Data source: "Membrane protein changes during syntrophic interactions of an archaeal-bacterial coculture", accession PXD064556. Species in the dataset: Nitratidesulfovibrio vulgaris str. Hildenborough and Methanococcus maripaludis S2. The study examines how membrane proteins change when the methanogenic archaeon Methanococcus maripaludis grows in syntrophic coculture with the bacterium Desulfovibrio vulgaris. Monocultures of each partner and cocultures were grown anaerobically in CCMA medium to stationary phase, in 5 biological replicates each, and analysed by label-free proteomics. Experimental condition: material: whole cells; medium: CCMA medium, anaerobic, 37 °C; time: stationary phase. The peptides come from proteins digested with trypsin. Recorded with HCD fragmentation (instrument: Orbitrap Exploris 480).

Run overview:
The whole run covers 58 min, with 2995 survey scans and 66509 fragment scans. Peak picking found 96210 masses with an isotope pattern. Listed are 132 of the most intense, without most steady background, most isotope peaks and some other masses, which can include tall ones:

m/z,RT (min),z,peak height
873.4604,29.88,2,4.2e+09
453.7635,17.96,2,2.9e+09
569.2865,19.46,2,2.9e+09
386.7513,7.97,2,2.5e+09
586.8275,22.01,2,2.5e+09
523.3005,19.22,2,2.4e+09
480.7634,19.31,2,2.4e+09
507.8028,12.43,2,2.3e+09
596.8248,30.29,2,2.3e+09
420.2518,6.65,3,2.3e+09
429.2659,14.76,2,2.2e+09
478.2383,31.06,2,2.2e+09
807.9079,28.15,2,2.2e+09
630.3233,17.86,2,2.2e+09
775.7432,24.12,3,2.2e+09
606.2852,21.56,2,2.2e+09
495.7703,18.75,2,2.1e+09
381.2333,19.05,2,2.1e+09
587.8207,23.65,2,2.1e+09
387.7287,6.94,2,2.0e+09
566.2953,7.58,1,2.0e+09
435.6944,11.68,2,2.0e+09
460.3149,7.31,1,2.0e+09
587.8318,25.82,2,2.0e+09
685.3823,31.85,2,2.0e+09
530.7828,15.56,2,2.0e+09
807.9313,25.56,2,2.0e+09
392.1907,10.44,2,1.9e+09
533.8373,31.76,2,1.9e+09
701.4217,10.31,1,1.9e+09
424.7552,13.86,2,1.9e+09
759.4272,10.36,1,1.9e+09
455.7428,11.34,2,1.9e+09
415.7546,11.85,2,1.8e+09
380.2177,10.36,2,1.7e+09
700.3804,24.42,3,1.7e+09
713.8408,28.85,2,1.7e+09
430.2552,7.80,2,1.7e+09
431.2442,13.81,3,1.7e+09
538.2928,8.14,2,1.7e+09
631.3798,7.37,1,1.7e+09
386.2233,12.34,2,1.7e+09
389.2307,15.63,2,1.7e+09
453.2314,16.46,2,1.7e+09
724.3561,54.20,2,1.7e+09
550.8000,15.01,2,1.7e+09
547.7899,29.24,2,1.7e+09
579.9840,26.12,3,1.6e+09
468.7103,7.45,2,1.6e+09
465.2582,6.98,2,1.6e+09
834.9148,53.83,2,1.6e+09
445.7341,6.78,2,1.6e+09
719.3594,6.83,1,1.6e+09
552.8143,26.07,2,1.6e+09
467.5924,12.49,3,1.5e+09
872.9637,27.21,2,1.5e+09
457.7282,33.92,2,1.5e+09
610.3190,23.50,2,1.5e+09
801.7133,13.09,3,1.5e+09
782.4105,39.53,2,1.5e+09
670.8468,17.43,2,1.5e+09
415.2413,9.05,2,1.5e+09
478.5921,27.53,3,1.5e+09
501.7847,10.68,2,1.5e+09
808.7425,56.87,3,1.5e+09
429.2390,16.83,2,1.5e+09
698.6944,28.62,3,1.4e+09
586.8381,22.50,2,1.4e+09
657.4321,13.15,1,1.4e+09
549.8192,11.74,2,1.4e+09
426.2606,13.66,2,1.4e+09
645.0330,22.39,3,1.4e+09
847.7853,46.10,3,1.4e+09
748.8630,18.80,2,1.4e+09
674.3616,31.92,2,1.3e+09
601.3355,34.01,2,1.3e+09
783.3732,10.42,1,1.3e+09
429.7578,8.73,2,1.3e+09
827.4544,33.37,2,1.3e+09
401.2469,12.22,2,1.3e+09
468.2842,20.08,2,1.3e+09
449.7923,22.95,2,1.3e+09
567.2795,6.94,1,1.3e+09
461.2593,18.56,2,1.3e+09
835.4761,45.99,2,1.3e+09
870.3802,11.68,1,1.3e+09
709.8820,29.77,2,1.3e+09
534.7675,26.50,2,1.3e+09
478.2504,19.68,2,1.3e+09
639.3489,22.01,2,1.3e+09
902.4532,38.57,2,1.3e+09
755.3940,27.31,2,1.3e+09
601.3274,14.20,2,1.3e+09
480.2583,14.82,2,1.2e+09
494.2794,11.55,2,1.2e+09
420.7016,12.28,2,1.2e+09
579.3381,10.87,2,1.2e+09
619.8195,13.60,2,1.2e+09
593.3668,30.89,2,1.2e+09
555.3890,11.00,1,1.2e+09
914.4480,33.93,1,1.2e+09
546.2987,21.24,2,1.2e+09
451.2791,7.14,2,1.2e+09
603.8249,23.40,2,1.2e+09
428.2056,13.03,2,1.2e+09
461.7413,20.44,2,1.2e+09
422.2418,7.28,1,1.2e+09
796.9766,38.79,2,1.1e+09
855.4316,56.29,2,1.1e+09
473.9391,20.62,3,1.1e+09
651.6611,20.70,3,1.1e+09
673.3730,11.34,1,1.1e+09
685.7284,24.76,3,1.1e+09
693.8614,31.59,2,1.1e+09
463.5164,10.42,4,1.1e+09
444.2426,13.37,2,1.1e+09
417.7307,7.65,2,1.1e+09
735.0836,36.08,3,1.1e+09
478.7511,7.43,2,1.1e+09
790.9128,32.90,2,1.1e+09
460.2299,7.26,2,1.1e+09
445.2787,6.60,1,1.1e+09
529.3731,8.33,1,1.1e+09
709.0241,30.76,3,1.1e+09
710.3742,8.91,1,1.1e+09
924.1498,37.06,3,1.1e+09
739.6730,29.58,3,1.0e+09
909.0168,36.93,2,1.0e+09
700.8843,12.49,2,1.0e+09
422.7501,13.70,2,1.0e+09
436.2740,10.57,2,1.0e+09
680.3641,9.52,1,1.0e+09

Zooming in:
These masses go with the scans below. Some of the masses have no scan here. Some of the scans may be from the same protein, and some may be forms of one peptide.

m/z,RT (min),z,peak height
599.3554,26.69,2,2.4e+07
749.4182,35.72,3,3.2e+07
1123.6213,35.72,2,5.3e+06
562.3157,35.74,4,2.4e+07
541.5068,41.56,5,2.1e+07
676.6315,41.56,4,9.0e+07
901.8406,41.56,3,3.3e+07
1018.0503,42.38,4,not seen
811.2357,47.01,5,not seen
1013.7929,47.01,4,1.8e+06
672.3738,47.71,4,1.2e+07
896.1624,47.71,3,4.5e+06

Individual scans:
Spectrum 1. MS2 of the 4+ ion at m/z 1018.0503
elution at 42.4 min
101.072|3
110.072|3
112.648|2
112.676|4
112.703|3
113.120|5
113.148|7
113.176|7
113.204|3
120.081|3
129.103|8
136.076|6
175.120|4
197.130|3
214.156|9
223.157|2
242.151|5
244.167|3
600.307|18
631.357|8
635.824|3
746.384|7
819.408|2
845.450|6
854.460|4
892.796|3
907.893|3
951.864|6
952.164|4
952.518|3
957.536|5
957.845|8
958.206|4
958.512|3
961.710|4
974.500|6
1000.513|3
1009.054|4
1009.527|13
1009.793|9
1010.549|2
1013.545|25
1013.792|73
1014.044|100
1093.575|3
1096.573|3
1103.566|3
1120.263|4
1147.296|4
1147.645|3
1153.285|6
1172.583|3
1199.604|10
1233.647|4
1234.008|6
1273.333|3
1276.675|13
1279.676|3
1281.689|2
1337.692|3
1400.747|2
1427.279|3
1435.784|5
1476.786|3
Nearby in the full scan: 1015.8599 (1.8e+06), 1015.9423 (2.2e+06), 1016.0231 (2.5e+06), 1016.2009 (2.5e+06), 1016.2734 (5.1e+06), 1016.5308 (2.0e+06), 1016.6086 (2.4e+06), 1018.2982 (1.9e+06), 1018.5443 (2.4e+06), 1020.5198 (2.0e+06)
Interpretation: QIEQLVALQRVDDEIHAIRSELKNAPQEVDSLQQR
ID confidence: 90%
Other possibilities: none
Protein: Uncharacterized protein (DVU_1455, Q72C29, Nitratidesulfovibrio vulgaris)
Identified fragments:
101.072,a1
110.072,imm(H)
175.120,y1
214.156,a2
242.151,b2
600.307,y10++
631.357,y5
635.824,y11++
746.384,y6
845.450,y7
854.460,y22+++
892.796,y23+++
957.536,b25+++
974.500,y8
1013.545,prec-H2O++++
1013.792,prec-NH3++++
1014.044,prec-NH3++++ 13C
1096.573,y28+++
1120.263,y29+++
1153.285,y30+++
1199.604,y10
1233.647,y32+++
1276.675,y33+++
1427.279,b25-NH3++
1435.784,b25++

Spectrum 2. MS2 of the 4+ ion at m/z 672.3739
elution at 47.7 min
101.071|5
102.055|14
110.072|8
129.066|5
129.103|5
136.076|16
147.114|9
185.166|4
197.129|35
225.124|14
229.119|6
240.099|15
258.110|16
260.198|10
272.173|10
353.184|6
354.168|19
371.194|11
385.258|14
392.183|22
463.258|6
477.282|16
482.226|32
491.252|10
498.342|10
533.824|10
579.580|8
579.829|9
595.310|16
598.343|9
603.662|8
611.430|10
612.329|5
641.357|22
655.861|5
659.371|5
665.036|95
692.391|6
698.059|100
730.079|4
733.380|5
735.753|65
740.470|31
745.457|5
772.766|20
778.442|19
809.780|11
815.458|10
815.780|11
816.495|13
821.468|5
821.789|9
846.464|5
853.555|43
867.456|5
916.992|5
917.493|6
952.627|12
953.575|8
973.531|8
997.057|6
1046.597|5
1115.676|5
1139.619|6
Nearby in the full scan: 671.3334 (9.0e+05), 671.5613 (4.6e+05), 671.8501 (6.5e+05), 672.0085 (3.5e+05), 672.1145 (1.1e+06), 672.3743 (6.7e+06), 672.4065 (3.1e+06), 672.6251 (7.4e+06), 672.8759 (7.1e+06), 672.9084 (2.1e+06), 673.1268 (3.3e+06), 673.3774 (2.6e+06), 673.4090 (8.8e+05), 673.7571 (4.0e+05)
Interpretation: [Gln->pyro-Glu]-QIEQLVALQRVDDEIHAIRSELK
ID confidence: 99%
Other possibilities: none
Protein: Uncharacterized protein (DVU_1455, Q72C29, Nitratidesulfovibrio vulgaris)
Identified fragments:
101.071,imm(Q)
102.055,imm(E)
110.072,imm(H)
129.103,y1-H2O
147.114,y1
197.129,a2
225.124,b2
240.099,internal EQ-H2O
258.110,internal EQ
260.198,y2
353.184,internal IEQ-H2O
354.168,b3
371.194,internal IEQ
477.282,y8++
482.226,b4
533.824,y9++
595.310,b5
598.343,y10++
603.662,y15+++
641.357,y16+++
655.861,y11++
665.036,y17+++
698.059,y18+++
735.753,y19+++
745.457,y6
778.442,y20+++
816.495,y7
867.456,b15++
997.057,y17++
Likely interfering peptide: LDYVIEILLPR, 2+, precursor 672.40. Ions: b2 229.119, y2 272.173, y3 385.258, b3 392.183, b4 491.252, y4 498.342, y5 611.430, b6 733.380, y6 740.470, b7 846.464, y7 853.555, y8 952.627

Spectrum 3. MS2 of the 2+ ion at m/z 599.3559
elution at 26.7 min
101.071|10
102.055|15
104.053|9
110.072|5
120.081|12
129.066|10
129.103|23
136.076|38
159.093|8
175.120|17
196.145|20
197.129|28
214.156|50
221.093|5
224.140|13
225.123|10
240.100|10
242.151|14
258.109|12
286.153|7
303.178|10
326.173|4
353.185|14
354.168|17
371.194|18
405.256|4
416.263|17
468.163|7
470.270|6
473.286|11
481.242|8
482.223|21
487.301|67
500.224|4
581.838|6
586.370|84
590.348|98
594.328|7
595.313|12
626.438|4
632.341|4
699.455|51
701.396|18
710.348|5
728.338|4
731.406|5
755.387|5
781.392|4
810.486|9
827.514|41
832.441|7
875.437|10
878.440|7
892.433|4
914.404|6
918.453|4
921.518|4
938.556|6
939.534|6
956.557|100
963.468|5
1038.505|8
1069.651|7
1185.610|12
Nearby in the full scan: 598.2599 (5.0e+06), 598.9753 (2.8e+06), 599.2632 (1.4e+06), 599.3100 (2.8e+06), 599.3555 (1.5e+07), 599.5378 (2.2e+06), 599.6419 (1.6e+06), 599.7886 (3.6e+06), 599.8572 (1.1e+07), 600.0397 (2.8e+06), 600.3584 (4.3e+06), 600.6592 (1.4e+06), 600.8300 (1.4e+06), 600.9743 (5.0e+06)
Interpretation: QIEQLVALQR
ID confidence: 99%
Other possibilities: none
Protein: Uncharacterized protein (DVU_1455, Q72C29, Nitratidesulfovibrio vulgaris)
Identified fragments:
101.071,a1
102.055,imm(E)
175.120,y1
214.156,a2
224.140,b2-H2O
225.123,b2-NH3
240.100,internal EQ-H2O
242.151,b2
258.109,internal EQ
286.153,y2-NH3
303.178,y2
353.185,b3-H2O
354.168,b3-NH3
371.194,b3
416.263,y3
470.270,y4-NH3
481.242,b4-H2O
482.223,b4-NH3
487.301,y4
586.370,y5
590.348,prec-H2O++
594.328,b5-H2O
595.313,b5-NH3
699.455,y6
810.486,y7-NH3
827.514,y7
939.534,y8-NH3
956.557,y8
1069.651,y9
Likely interfering peptide: YGNFKPAGGAMDLNLAR, 3+, precursor 598.97. Ions: b2 221.093, y4 473.286, y6 701.396, y7 832.441, b9 892.433, b10 963.468, y12 1185.610

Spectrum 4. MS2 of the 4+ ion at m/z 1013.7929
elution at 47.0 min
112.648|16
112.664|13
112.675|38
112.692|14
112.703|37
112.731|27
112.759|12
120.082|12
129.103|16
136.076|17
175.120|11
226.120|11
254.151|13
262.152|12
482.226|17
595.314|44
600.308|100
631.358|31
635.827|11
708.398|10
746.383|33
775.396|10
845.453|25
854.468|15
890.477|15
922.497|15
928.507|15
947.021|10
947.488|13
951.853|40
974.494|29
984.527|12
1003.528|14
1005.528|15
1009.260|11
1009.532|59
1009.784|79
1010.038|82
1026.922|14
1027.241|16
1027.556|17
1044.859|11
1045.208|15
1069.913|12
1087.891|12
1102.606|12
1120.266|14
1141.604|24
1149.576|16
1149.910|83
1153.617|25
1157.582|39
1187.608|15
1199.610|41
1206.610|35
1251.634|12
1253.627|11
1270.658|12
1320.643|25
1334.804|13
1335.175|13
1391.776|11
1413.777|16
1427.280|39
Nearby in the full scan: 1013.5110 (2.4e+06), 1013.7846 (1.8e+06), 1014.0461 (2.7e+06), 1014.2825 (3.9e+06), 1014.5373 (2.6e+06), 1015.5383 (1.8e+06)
Relative to scan 1, this peptide measures about 17.03 Da lighter. Shared peaks include scan 1's y6, y7, y8, y10, y10++, y11++, y22+++ and y29+++. Shifted by that mass, divided by the ion's charge: scan 1's b25++ to 1427.280, b25+++ to 951.853.
Interpretation: [Gln->pyro-Glu]-QIEQLVALQRVDDEIHAIRSELKNAPQEVDSLQQR
ID confidence: 90%
Other possibilities: none
Protein: Uncharacterized protein (DVU_1455, Q72C29, Nitratidesulfovibrio vulgaris)
Identified fragments:
175.120,y1
482.226,b4
595.314,b5
600.308,y10++
631.358,y5
635.827,y11++
746.383,y6
845.453,y7
854.468,y22+++
951.853,b25+++
974.494,y8
1009.532,prec-NH3++++
1009.784,prec-NH3++++ 13C
1010.038,prec-NH3++++ 13C2
1069.913,b28+++
1120.266,y29+++
1199.610,y10
1253.627,y11-NH3
1270.658,y11
1391.776,b24++
1427.280,b25++

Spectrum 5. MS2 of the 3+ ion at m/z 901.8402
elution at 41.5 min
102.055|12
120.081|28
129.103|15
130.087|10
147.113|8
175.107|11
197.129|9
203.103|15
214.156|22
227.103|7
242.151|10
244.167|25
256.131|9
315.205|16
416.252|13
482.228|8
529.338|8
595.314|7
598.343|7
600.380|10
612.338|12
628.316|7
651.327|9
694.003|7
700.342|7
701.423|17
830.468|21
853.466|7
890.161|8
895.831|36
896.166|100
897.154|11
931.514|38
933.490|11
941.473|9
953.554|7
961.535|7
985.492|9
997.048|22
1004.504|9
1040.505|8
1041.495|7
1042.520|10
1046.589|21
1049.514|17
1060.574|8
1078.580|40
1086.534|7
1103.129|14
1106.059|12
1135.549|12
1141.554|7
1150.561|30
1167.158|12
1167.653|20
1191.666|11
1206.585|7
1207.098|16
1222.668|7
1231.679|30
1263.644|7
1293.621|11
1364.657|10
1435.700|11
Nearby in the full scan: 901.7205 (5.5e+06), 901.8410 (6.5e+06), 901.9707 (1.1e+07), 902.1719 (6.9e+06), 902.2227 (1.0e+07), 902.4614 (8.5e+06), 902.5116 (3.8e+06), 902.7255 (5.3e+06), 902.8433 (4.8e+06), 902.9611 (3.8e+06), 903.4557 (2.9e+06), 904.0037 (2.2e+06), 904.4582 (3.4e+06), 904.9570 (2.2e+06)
Compared with scan 2, this peptide measures about 17.03 Da heavier. The peaks in common include scan 2's y1, y10++ and y17++. Moved by the same mass: that scan's b2 to 242.151, b5 to 612.338.
Interpretation: QIEQLVALQRVDDEIHAIRSELK
ID confidence: 90%
Other possibilities: none
Protein: Uncharacterized protein (DVU_1455, Q72C29, Nitratidesulfovibrio vulgaris)
Identified fragments:
102.055,imm(E)
129.103,y1-H2O
130.087,y1-NH3
147.113,y1
214.156,a2
242.151,b2
482.228,b4-NH3
595.314,b5-NH3
598.343,y10++
612.338,b5
895.831,prec-H2O+++
896.166,prec-NH3+++
953.554,y8
961.535,y16++
997.048,y17++
1046.589,y18++
1103.129,y19++
1167.158,y20++
1167.653,y20++ 13C
1222.668,b21++
1231.679,y21++
Likely interfering peptide: TTPEGSIKPFEGKPEAGDLESELLFTETALTAPK, 4+, precursor 901.72. Ions: b2 203.103, y2 244.167, y3 315.205, y4 416.252, y5 529.338, y7 701.423, y8 830.468, y9 931.514, y10 1078.580, y11 1191.666

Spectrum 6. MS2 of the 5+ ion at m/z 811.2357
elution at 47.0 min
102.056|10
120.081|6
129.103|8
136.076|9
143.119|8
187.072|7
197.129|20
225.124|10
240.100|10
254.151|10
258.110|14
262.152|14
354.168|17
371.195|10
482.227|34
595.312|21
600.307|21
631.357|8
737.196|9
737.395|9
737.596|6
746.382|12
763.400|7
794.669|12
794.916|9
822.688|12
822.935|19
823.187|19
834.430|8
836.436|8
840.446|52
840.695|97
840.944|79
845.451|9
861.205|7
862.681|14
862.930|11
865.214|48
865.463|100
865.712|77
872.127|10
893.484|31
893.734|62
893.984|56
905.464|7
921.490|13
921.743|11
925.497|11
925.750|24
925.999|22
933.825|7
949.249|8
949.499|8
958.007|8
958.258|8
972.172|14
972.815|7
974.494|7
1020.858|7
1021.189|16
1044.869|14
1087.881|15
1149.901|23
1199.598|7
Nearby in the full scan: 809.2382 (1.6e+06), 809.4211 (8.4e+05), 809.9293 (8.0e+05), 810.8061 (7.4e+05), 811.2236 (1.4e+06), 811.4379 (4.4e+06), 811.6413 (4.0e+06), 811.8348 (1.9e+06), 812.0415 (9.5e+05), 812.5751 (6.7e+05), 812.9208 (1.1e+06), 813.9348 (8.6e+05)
The same neutral mass as scan 4, in a different charge state and at about the same time. Shared peaks include that scan's b4, b5, y5, y6, y7, y8, y10 and y10++.
Interpretation: [Gln->pyro-Glu]-QIEQLVALQRVDDEIHAIRSELKNAPQEVDSLQQR
ID confidence: 90%
Other possibilities: none
Protein: Uncharacterized protein (DVU_1455, Q72C29, Nitratidesulfovibrio vulgaris)
Identified fragments:
102.056,imm(E)
197.129,a2
225.124,b2
354.168,b3
482.227,b4
595.312,b5
600.307,y10++
631.357,y5
737.395,b13-H2O++
746.382,y6
845.451,y7
974.494,y8
1199.598,y10

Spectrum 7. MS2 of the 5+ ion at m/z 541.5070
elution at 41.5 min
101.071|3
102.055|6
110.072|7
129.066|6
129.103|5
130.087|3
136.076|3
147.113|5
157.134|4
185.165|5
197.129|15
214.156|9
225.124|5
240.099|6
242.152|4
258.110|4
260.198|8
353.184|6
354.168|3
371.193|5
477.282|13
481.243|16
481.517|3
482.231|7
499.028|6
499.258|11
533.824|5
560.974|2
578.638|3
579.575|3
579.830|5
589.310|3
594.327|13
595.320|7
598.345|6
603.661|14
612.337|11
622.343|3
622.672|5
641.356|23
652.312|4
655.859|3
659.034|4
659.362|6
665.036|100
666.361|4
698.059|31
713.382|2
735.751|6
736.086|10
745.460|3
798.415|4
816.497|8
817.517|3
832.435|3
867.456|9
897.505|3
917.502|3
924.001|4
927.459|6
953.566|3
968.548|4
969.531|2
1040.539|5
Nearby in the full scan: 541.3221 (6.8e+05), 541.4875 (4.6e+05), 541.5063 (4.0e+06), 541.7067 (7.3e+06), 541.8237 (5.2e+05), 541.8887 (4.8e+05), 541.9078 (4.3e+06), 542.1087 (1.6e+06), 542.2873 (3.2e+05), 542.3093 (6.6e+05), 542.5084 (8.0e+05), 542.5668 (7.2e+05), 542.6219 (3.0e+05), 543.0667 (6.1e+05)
Same neutral mass as scan 5, at another charge and at about the same time. The peaks in common include scan 5's b2, b5, y1 and y10++.
Interpretation: QIEQLVALQRVDDEIHAIRSELK
ID confidence: 99%
Other possibilities: none
Protein: Uncharacterized protein (DVU_1455, Q72C29, Nitratidesulfovibrio vulgaris)
Identified fragments:
101.071,a1
102.055,imm(E)
110.072,imm(H)
129.103,y1-H2O
130.087,y1-NH3
147.113,y1
214.156,a2
225.124,b2-NH3
240.099,internal EQ-H2O
242.152,b2
258.110,internal EQ
260.198,y2
353.184,b3-H2O
354.168,b3-NH3
371.193,b3
477.282,y8++
481.243,b4-H2O
482.231,b4-NH3
499.258,b4
533.824,y9++
560.974,y14+++
594.327,b5-H2O
598.345,y10++
603.661,y15+++
612.337,b5
641.356,y16+++
655.859,y11++
665.036,y17+++
698.059,y18+++
735.751,y19+++
736.086,y19+++ 13C
745.460,y6
816.497,y7
867.456,b15-NH3++

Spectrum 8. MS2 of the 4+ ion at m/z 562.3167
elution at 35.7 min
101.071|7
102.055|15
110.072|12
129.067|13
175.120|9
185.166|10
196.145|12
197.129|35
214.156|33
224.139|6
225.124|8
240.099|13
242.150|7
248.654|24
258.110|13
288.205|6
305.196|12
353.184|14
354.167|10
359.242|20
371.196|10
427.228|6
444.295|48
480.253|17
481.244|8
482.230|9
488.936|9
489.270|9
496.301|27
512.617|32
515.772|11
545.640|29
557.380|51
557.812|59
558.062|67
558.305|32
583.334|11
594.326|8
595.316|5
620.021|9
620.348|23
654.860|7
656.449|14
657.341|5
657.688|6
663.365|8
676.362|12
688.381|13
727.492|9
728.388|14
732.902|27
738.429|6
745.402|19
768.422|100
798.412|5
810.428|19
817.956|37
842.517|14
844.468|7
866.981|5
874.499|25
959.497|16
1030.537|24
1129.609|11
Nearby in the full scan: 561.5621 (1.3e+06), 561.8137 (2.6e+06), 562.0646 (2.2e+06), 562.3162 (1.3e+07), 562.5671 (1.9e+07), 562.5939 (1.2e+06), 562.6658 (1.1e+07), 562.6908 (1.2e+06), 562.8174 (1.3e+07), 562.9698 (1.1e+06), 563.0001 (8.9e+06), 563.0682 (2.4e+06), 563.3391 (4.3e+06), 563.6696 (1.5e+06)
Relative to scan 7, this peptide measures about 457.26 Da lighter. The peaks in common include that scan's b2 and b3. Shifted by that mass, divided by the ion's charge: scan 7's y6 to 288.205 (y2 here), y7 to 359.242 (y3 here), y8++ to 248.654 (y4++ here), y9++ to 305.196 (y5++ here), y11++ to 427.228 (y7++ here).
Interpretation: QIEQLVALQRVDDEIHAIR
ID confidence: 99%
Other possibilities: none
Protein: Uncharacterized protein (DVU_1455, Q72C29, Nitratidesulfovibrio vulgaris)
Identified fragments:
101.071,a1
102.055,imm(E)
110.072,imm(H)
175.120,y1
214.156,a2
224.139,b2-H2O
225.124,b2-NH3
240.099,internal EQ-H2O
242.150,b2
248.654,y4++
258.110,internal EQ
288.205,y2
305.196,y5++
353.184,b3-H2O
354.167,b3-NH3
359.242,y3
371.196,b3
427.228,y7++
481.244,b4-H2O
482.230,b4-NH3
488.936,y12+++
489.270,y12+++ 13C
496.301,y4
512.617,y13+++
545.640,y14+++
557.812,prec-H2O++++
558.062,prec-NH3++++
583.334,y15+++
594.326,b5-H2O
595.316,b5-NH3
676.362,y11++
732.902,y12++
738.429,y6
768.422,y13++
810.428,b14-H2O++
817.956,y14++
874.499,y15++

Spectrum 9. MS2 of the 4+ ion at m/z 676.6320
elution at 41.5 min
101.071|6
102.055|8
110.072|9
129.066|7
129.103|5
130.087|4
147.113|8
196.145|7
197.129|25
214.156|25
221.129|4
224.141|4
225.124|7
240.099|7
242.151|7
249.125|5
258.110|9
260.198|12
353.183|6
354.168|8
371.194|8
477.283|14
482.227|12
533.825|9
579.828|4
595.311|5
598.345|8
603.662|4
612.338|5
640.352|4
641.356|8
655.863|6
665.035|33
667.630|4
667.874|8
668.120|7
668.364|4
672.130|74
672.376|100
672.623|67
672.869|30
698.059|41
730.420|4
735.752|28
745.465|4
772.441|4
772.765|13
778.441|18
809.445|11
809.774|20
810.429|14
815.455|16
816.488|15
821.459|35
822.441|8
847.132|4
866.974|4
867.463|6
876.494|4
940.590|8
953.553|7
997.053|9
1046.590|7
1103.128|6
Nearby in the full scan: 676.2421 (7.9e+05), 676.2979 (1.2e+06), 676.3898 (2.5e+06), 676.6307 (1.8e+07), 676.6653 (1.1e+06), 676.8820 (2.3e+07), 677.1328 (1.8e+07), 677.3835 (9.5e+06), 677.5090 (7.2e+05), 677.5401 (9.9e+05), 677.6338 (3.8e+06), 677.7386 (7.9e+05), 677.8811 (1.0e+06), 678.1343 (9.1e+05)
The same neutral mass as scan 5, in a different charge state and at about the same time. Recurring here: scan 5's b2, b5, y1, y8, y10++, y17++, y18++ and y19++.
Interpretation: QIEQLVALQRVDDEIHAIRSELK
ID confidence: 99%
Other possibilities: none
Protein: Uncharacterized protein (DVU_1455, Q72C29, Nitratidesulfovibrio vulgaris)
Identified fragments:
101.071,a1
102.055,imm(E)
110.072,imm(H)
129.103,y1-H2O
130.087,y1-NH3
147.113,y1
214.156,a2
224.141,b2-H2O
225.124,b2-NH3
240.099,internal EQ-H2O
242.151,b2
258.110,internal EQ
260.198,y2
353.183,b3-H2O
354.168,b3-NH3
371.194,b3
477.283,y8++
482.227,b4-NH3
533.825,y9++
595.311,b5-NH3
598.345,y10++
603.662,y15+++
612.338,b5
641.356,y16+++
655.863,y11++
665.035,y17+++
672.130,prec-H2O++++
672.376,prec-NH3++++
672.623,prec-NH3++++ 13C
672.869,prec-NH3++++ 13C2
698.059,y18+++
735.752,y19+++
745.465,y6
778.441,y20+++
810.429,b14-H2O++
816.488,y7
821.459,y21+++
866.974,b15-H2O++
867.463,b15-NH3++
953.553,y8
997.053,y17++
1046.590,y18++
1103.128,y19++

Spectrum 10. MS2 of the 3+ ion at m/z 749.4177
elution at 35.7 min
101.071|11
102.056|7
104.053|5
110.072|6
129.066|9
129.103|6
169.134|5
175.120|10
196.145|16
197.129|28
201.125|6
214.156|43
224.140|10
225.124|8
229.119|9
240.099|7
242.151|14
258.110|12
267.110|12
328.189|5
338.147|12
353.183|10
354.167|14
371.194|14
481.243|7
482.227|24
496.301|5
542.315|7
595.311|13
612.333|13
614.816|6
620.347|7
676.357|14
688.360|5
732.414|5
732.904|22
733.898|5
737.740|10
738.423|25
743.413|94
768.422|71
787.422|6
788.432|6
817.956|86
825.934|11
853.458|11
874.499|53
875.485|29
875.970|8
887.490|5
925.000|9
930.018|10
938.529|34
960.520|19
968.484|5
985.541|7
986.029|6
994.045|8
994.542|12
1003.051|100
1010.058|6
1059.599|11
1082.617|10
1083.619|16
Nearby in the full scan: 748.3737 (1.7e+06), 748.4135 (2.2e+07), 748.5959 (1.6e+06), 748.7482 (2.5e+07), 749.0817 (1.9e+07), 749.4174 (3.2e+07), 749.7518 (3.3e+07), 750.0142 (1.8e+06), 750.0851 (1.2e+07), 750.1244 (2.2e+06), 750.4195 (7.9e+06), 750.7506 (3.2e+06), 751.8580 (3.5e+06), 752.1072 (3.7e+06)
The same neutral mass as scan 8, at another charge and at about the same time. The peaks in common include scan 8's y1, y4, y6, y11++, y12++, y13++, y14++ and y15++.
Interpretation: QIEQLVALQRVDDEIHAIR
ID confidence: 99%
Other possibilities: none
Protein: Uncharacterized protein (DVU_1455, Q72C29, Nitratidesulfovibrio vulgaris)
Identified fragments:
101.071,a1
102.056,imm(E)
110.072,imm(H)
175.120,y1
214.156,a2
224.140,b2-H2O
225.124,b2-NH3
240.099,internal EQ-H2O
242.151,b2
258.110,internal EQ
353.183,b3-H2O
354.167,b3-NH3
371.194,b3
481.243,b4-H2O
482.227,b4-NH3
496.301,y4
595.311,b5-NH3
612.333,b5
676.357,y11++
732.904,y12++
738.423,y6
743.413,prec-H2O+++
768.422,y13++
817.956,y14++
853.458,y7
874.499,y15++
875.970,b15++
930.018,y16-NH3++
938.529,y16++
968.484,y8
994.045,y17-H2O++
994.542,y17-NH3++
1003.051,y17++
1059.599,y18++
Likely interfering peptide: EHAPIAILGAGMPVVVAHSFAR, 3+, precursor 748.41. Ions: b2 267.110, b3 338.147, y6 688.360, y7 787.422, y10 1082.617

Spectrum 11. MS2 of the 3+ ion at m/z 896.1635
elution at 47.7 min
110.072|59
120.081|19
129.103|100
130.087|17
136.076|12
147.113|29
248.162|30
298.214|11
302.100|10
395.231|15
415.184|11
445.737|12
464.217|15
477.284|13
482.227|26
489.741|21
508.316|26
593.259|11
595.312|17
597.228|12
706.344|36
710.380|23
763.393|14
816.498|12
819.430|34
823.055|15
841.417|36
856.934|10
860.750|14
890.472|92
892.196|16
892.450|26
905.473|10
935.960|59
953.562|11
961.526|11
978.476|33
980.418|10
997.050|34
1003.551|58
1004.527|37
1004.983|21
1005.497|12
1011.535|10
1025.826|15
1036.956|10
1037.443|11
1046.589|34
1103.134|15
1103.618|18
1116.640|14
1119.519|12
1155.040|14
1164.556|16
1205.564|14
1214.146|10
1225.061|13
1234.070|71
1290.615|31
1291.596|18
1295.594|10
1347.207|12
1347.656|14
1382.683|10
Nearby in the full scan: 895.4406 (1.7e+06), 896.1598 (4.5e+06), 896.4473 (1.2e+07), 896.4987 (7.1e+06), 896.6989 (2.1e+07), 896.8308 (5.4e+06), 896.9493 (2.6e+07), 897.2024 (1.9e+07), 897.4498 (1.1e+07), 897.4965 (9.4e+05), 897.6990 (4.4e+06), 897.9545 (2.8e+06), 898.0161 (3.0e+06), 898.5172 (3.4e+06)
Same neutral mass as scan 2, in a different charge state and at about the same time. The peaks in common include scan 2's b4, b5, y1, y7, y8++ and y17++.
Interpretation: [Gln->pyro-Glu]-QIEQLVALQRVDDEIHAIRSELK
ID confidence: 90%
Other possibilities: none
Protein: Uncharacterized protein (DVU_1455, Q72C29, Nitratidesulfovibrio vulgaris)
Identified fragments:
110.072,imm(H)
129.103,y1-H2O
130.087,y1-NH3
147.113,y1
464.217,b4-H2O
477.284,y8++
482.227,b4
595.312,b5
816.498,y7
953.562,y8
961.526,y16++
997.050,y17++
1046.589,y18++
1103.134,y19++
1214.146,b21++
Likely interfering peptide: KYGDEILALLGTADDHPVLHEMWHMSDLFTK, 4+, precursor 896.45. Ions: y2 248.162, y3 395.231, y4 508.316, b5 593.259, b6 706.344, y6 710.380, b7 819.430, y7 841.417, b8 890.472, y8 978.476, b9 1003.551, b10 1116.640, y9 1164.556, y10 1295.594

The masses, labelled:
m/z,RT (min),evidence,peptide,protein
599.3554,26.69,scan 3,QIEQLVALQR,Uncharacterized protein (Q72C29)
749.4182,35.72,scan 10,QIEQLVALQRVDDEIHAIR,Uncharacterized protein (Q72C29)
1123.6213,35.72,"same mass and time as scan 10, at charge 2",QIEQLVALQRVDDEIHAIR,Uncharacterized protein (Q72C29)
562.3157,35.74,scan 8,QIEQLVALQRVDDEIHAIR,Uncharacterized protein (Q72C29)
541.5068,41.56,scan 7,QIEQLVALQRVDDEIHAIRSELK,Uncharacterized protein (Q72C29)
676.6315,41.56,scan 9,QIEQLVALQRVDDEIHAIRSELK,Uncharacterized protein (Q72C29)
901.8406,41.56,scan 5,QIEQLVALQRVDDEIHAIRSELK,Uncharacterized protein (Q72C29)
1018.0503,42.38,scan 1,QIEQLVALQRVDDEIHAIRSELKNAPQEVDSLQQR,Uncharacterized protein (Q72C29)
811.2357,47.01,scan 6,[Gln->pyro-Glu]-QIEQLVALQRVDDEIHAIRSELKNAPQEVDSLQQR,Uncharacterized protein (Q72C29)
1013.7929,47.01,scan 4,[Gln->pyro-Glu]-QIEQLVALQRVDDEIHAIRSELKNAPQEVDSLQQR,Uncharacterized protein (Q72C29)
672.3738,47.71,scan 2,[Gln->pyro-Glu]-QIEQLVALQRVDDEIHAIRSELK,Uncharacterized protein (Q72C29)
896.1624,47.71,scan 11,[Gln->pyro-Glu]-QIEQLVALQRVDDEIHAIRSELK,Uncharacterized protein (Q72C29)

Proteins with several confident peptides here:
- Scans 1, 2, 3, 4, 5, 6, 7, 8, 9, 10 and 11: 4 peptides of Uncharacterized protein (DVU_1455, Q72C29, Nitratidesulfovibrio vulgaris). These scans cover residues 7-41 of its 247 residues.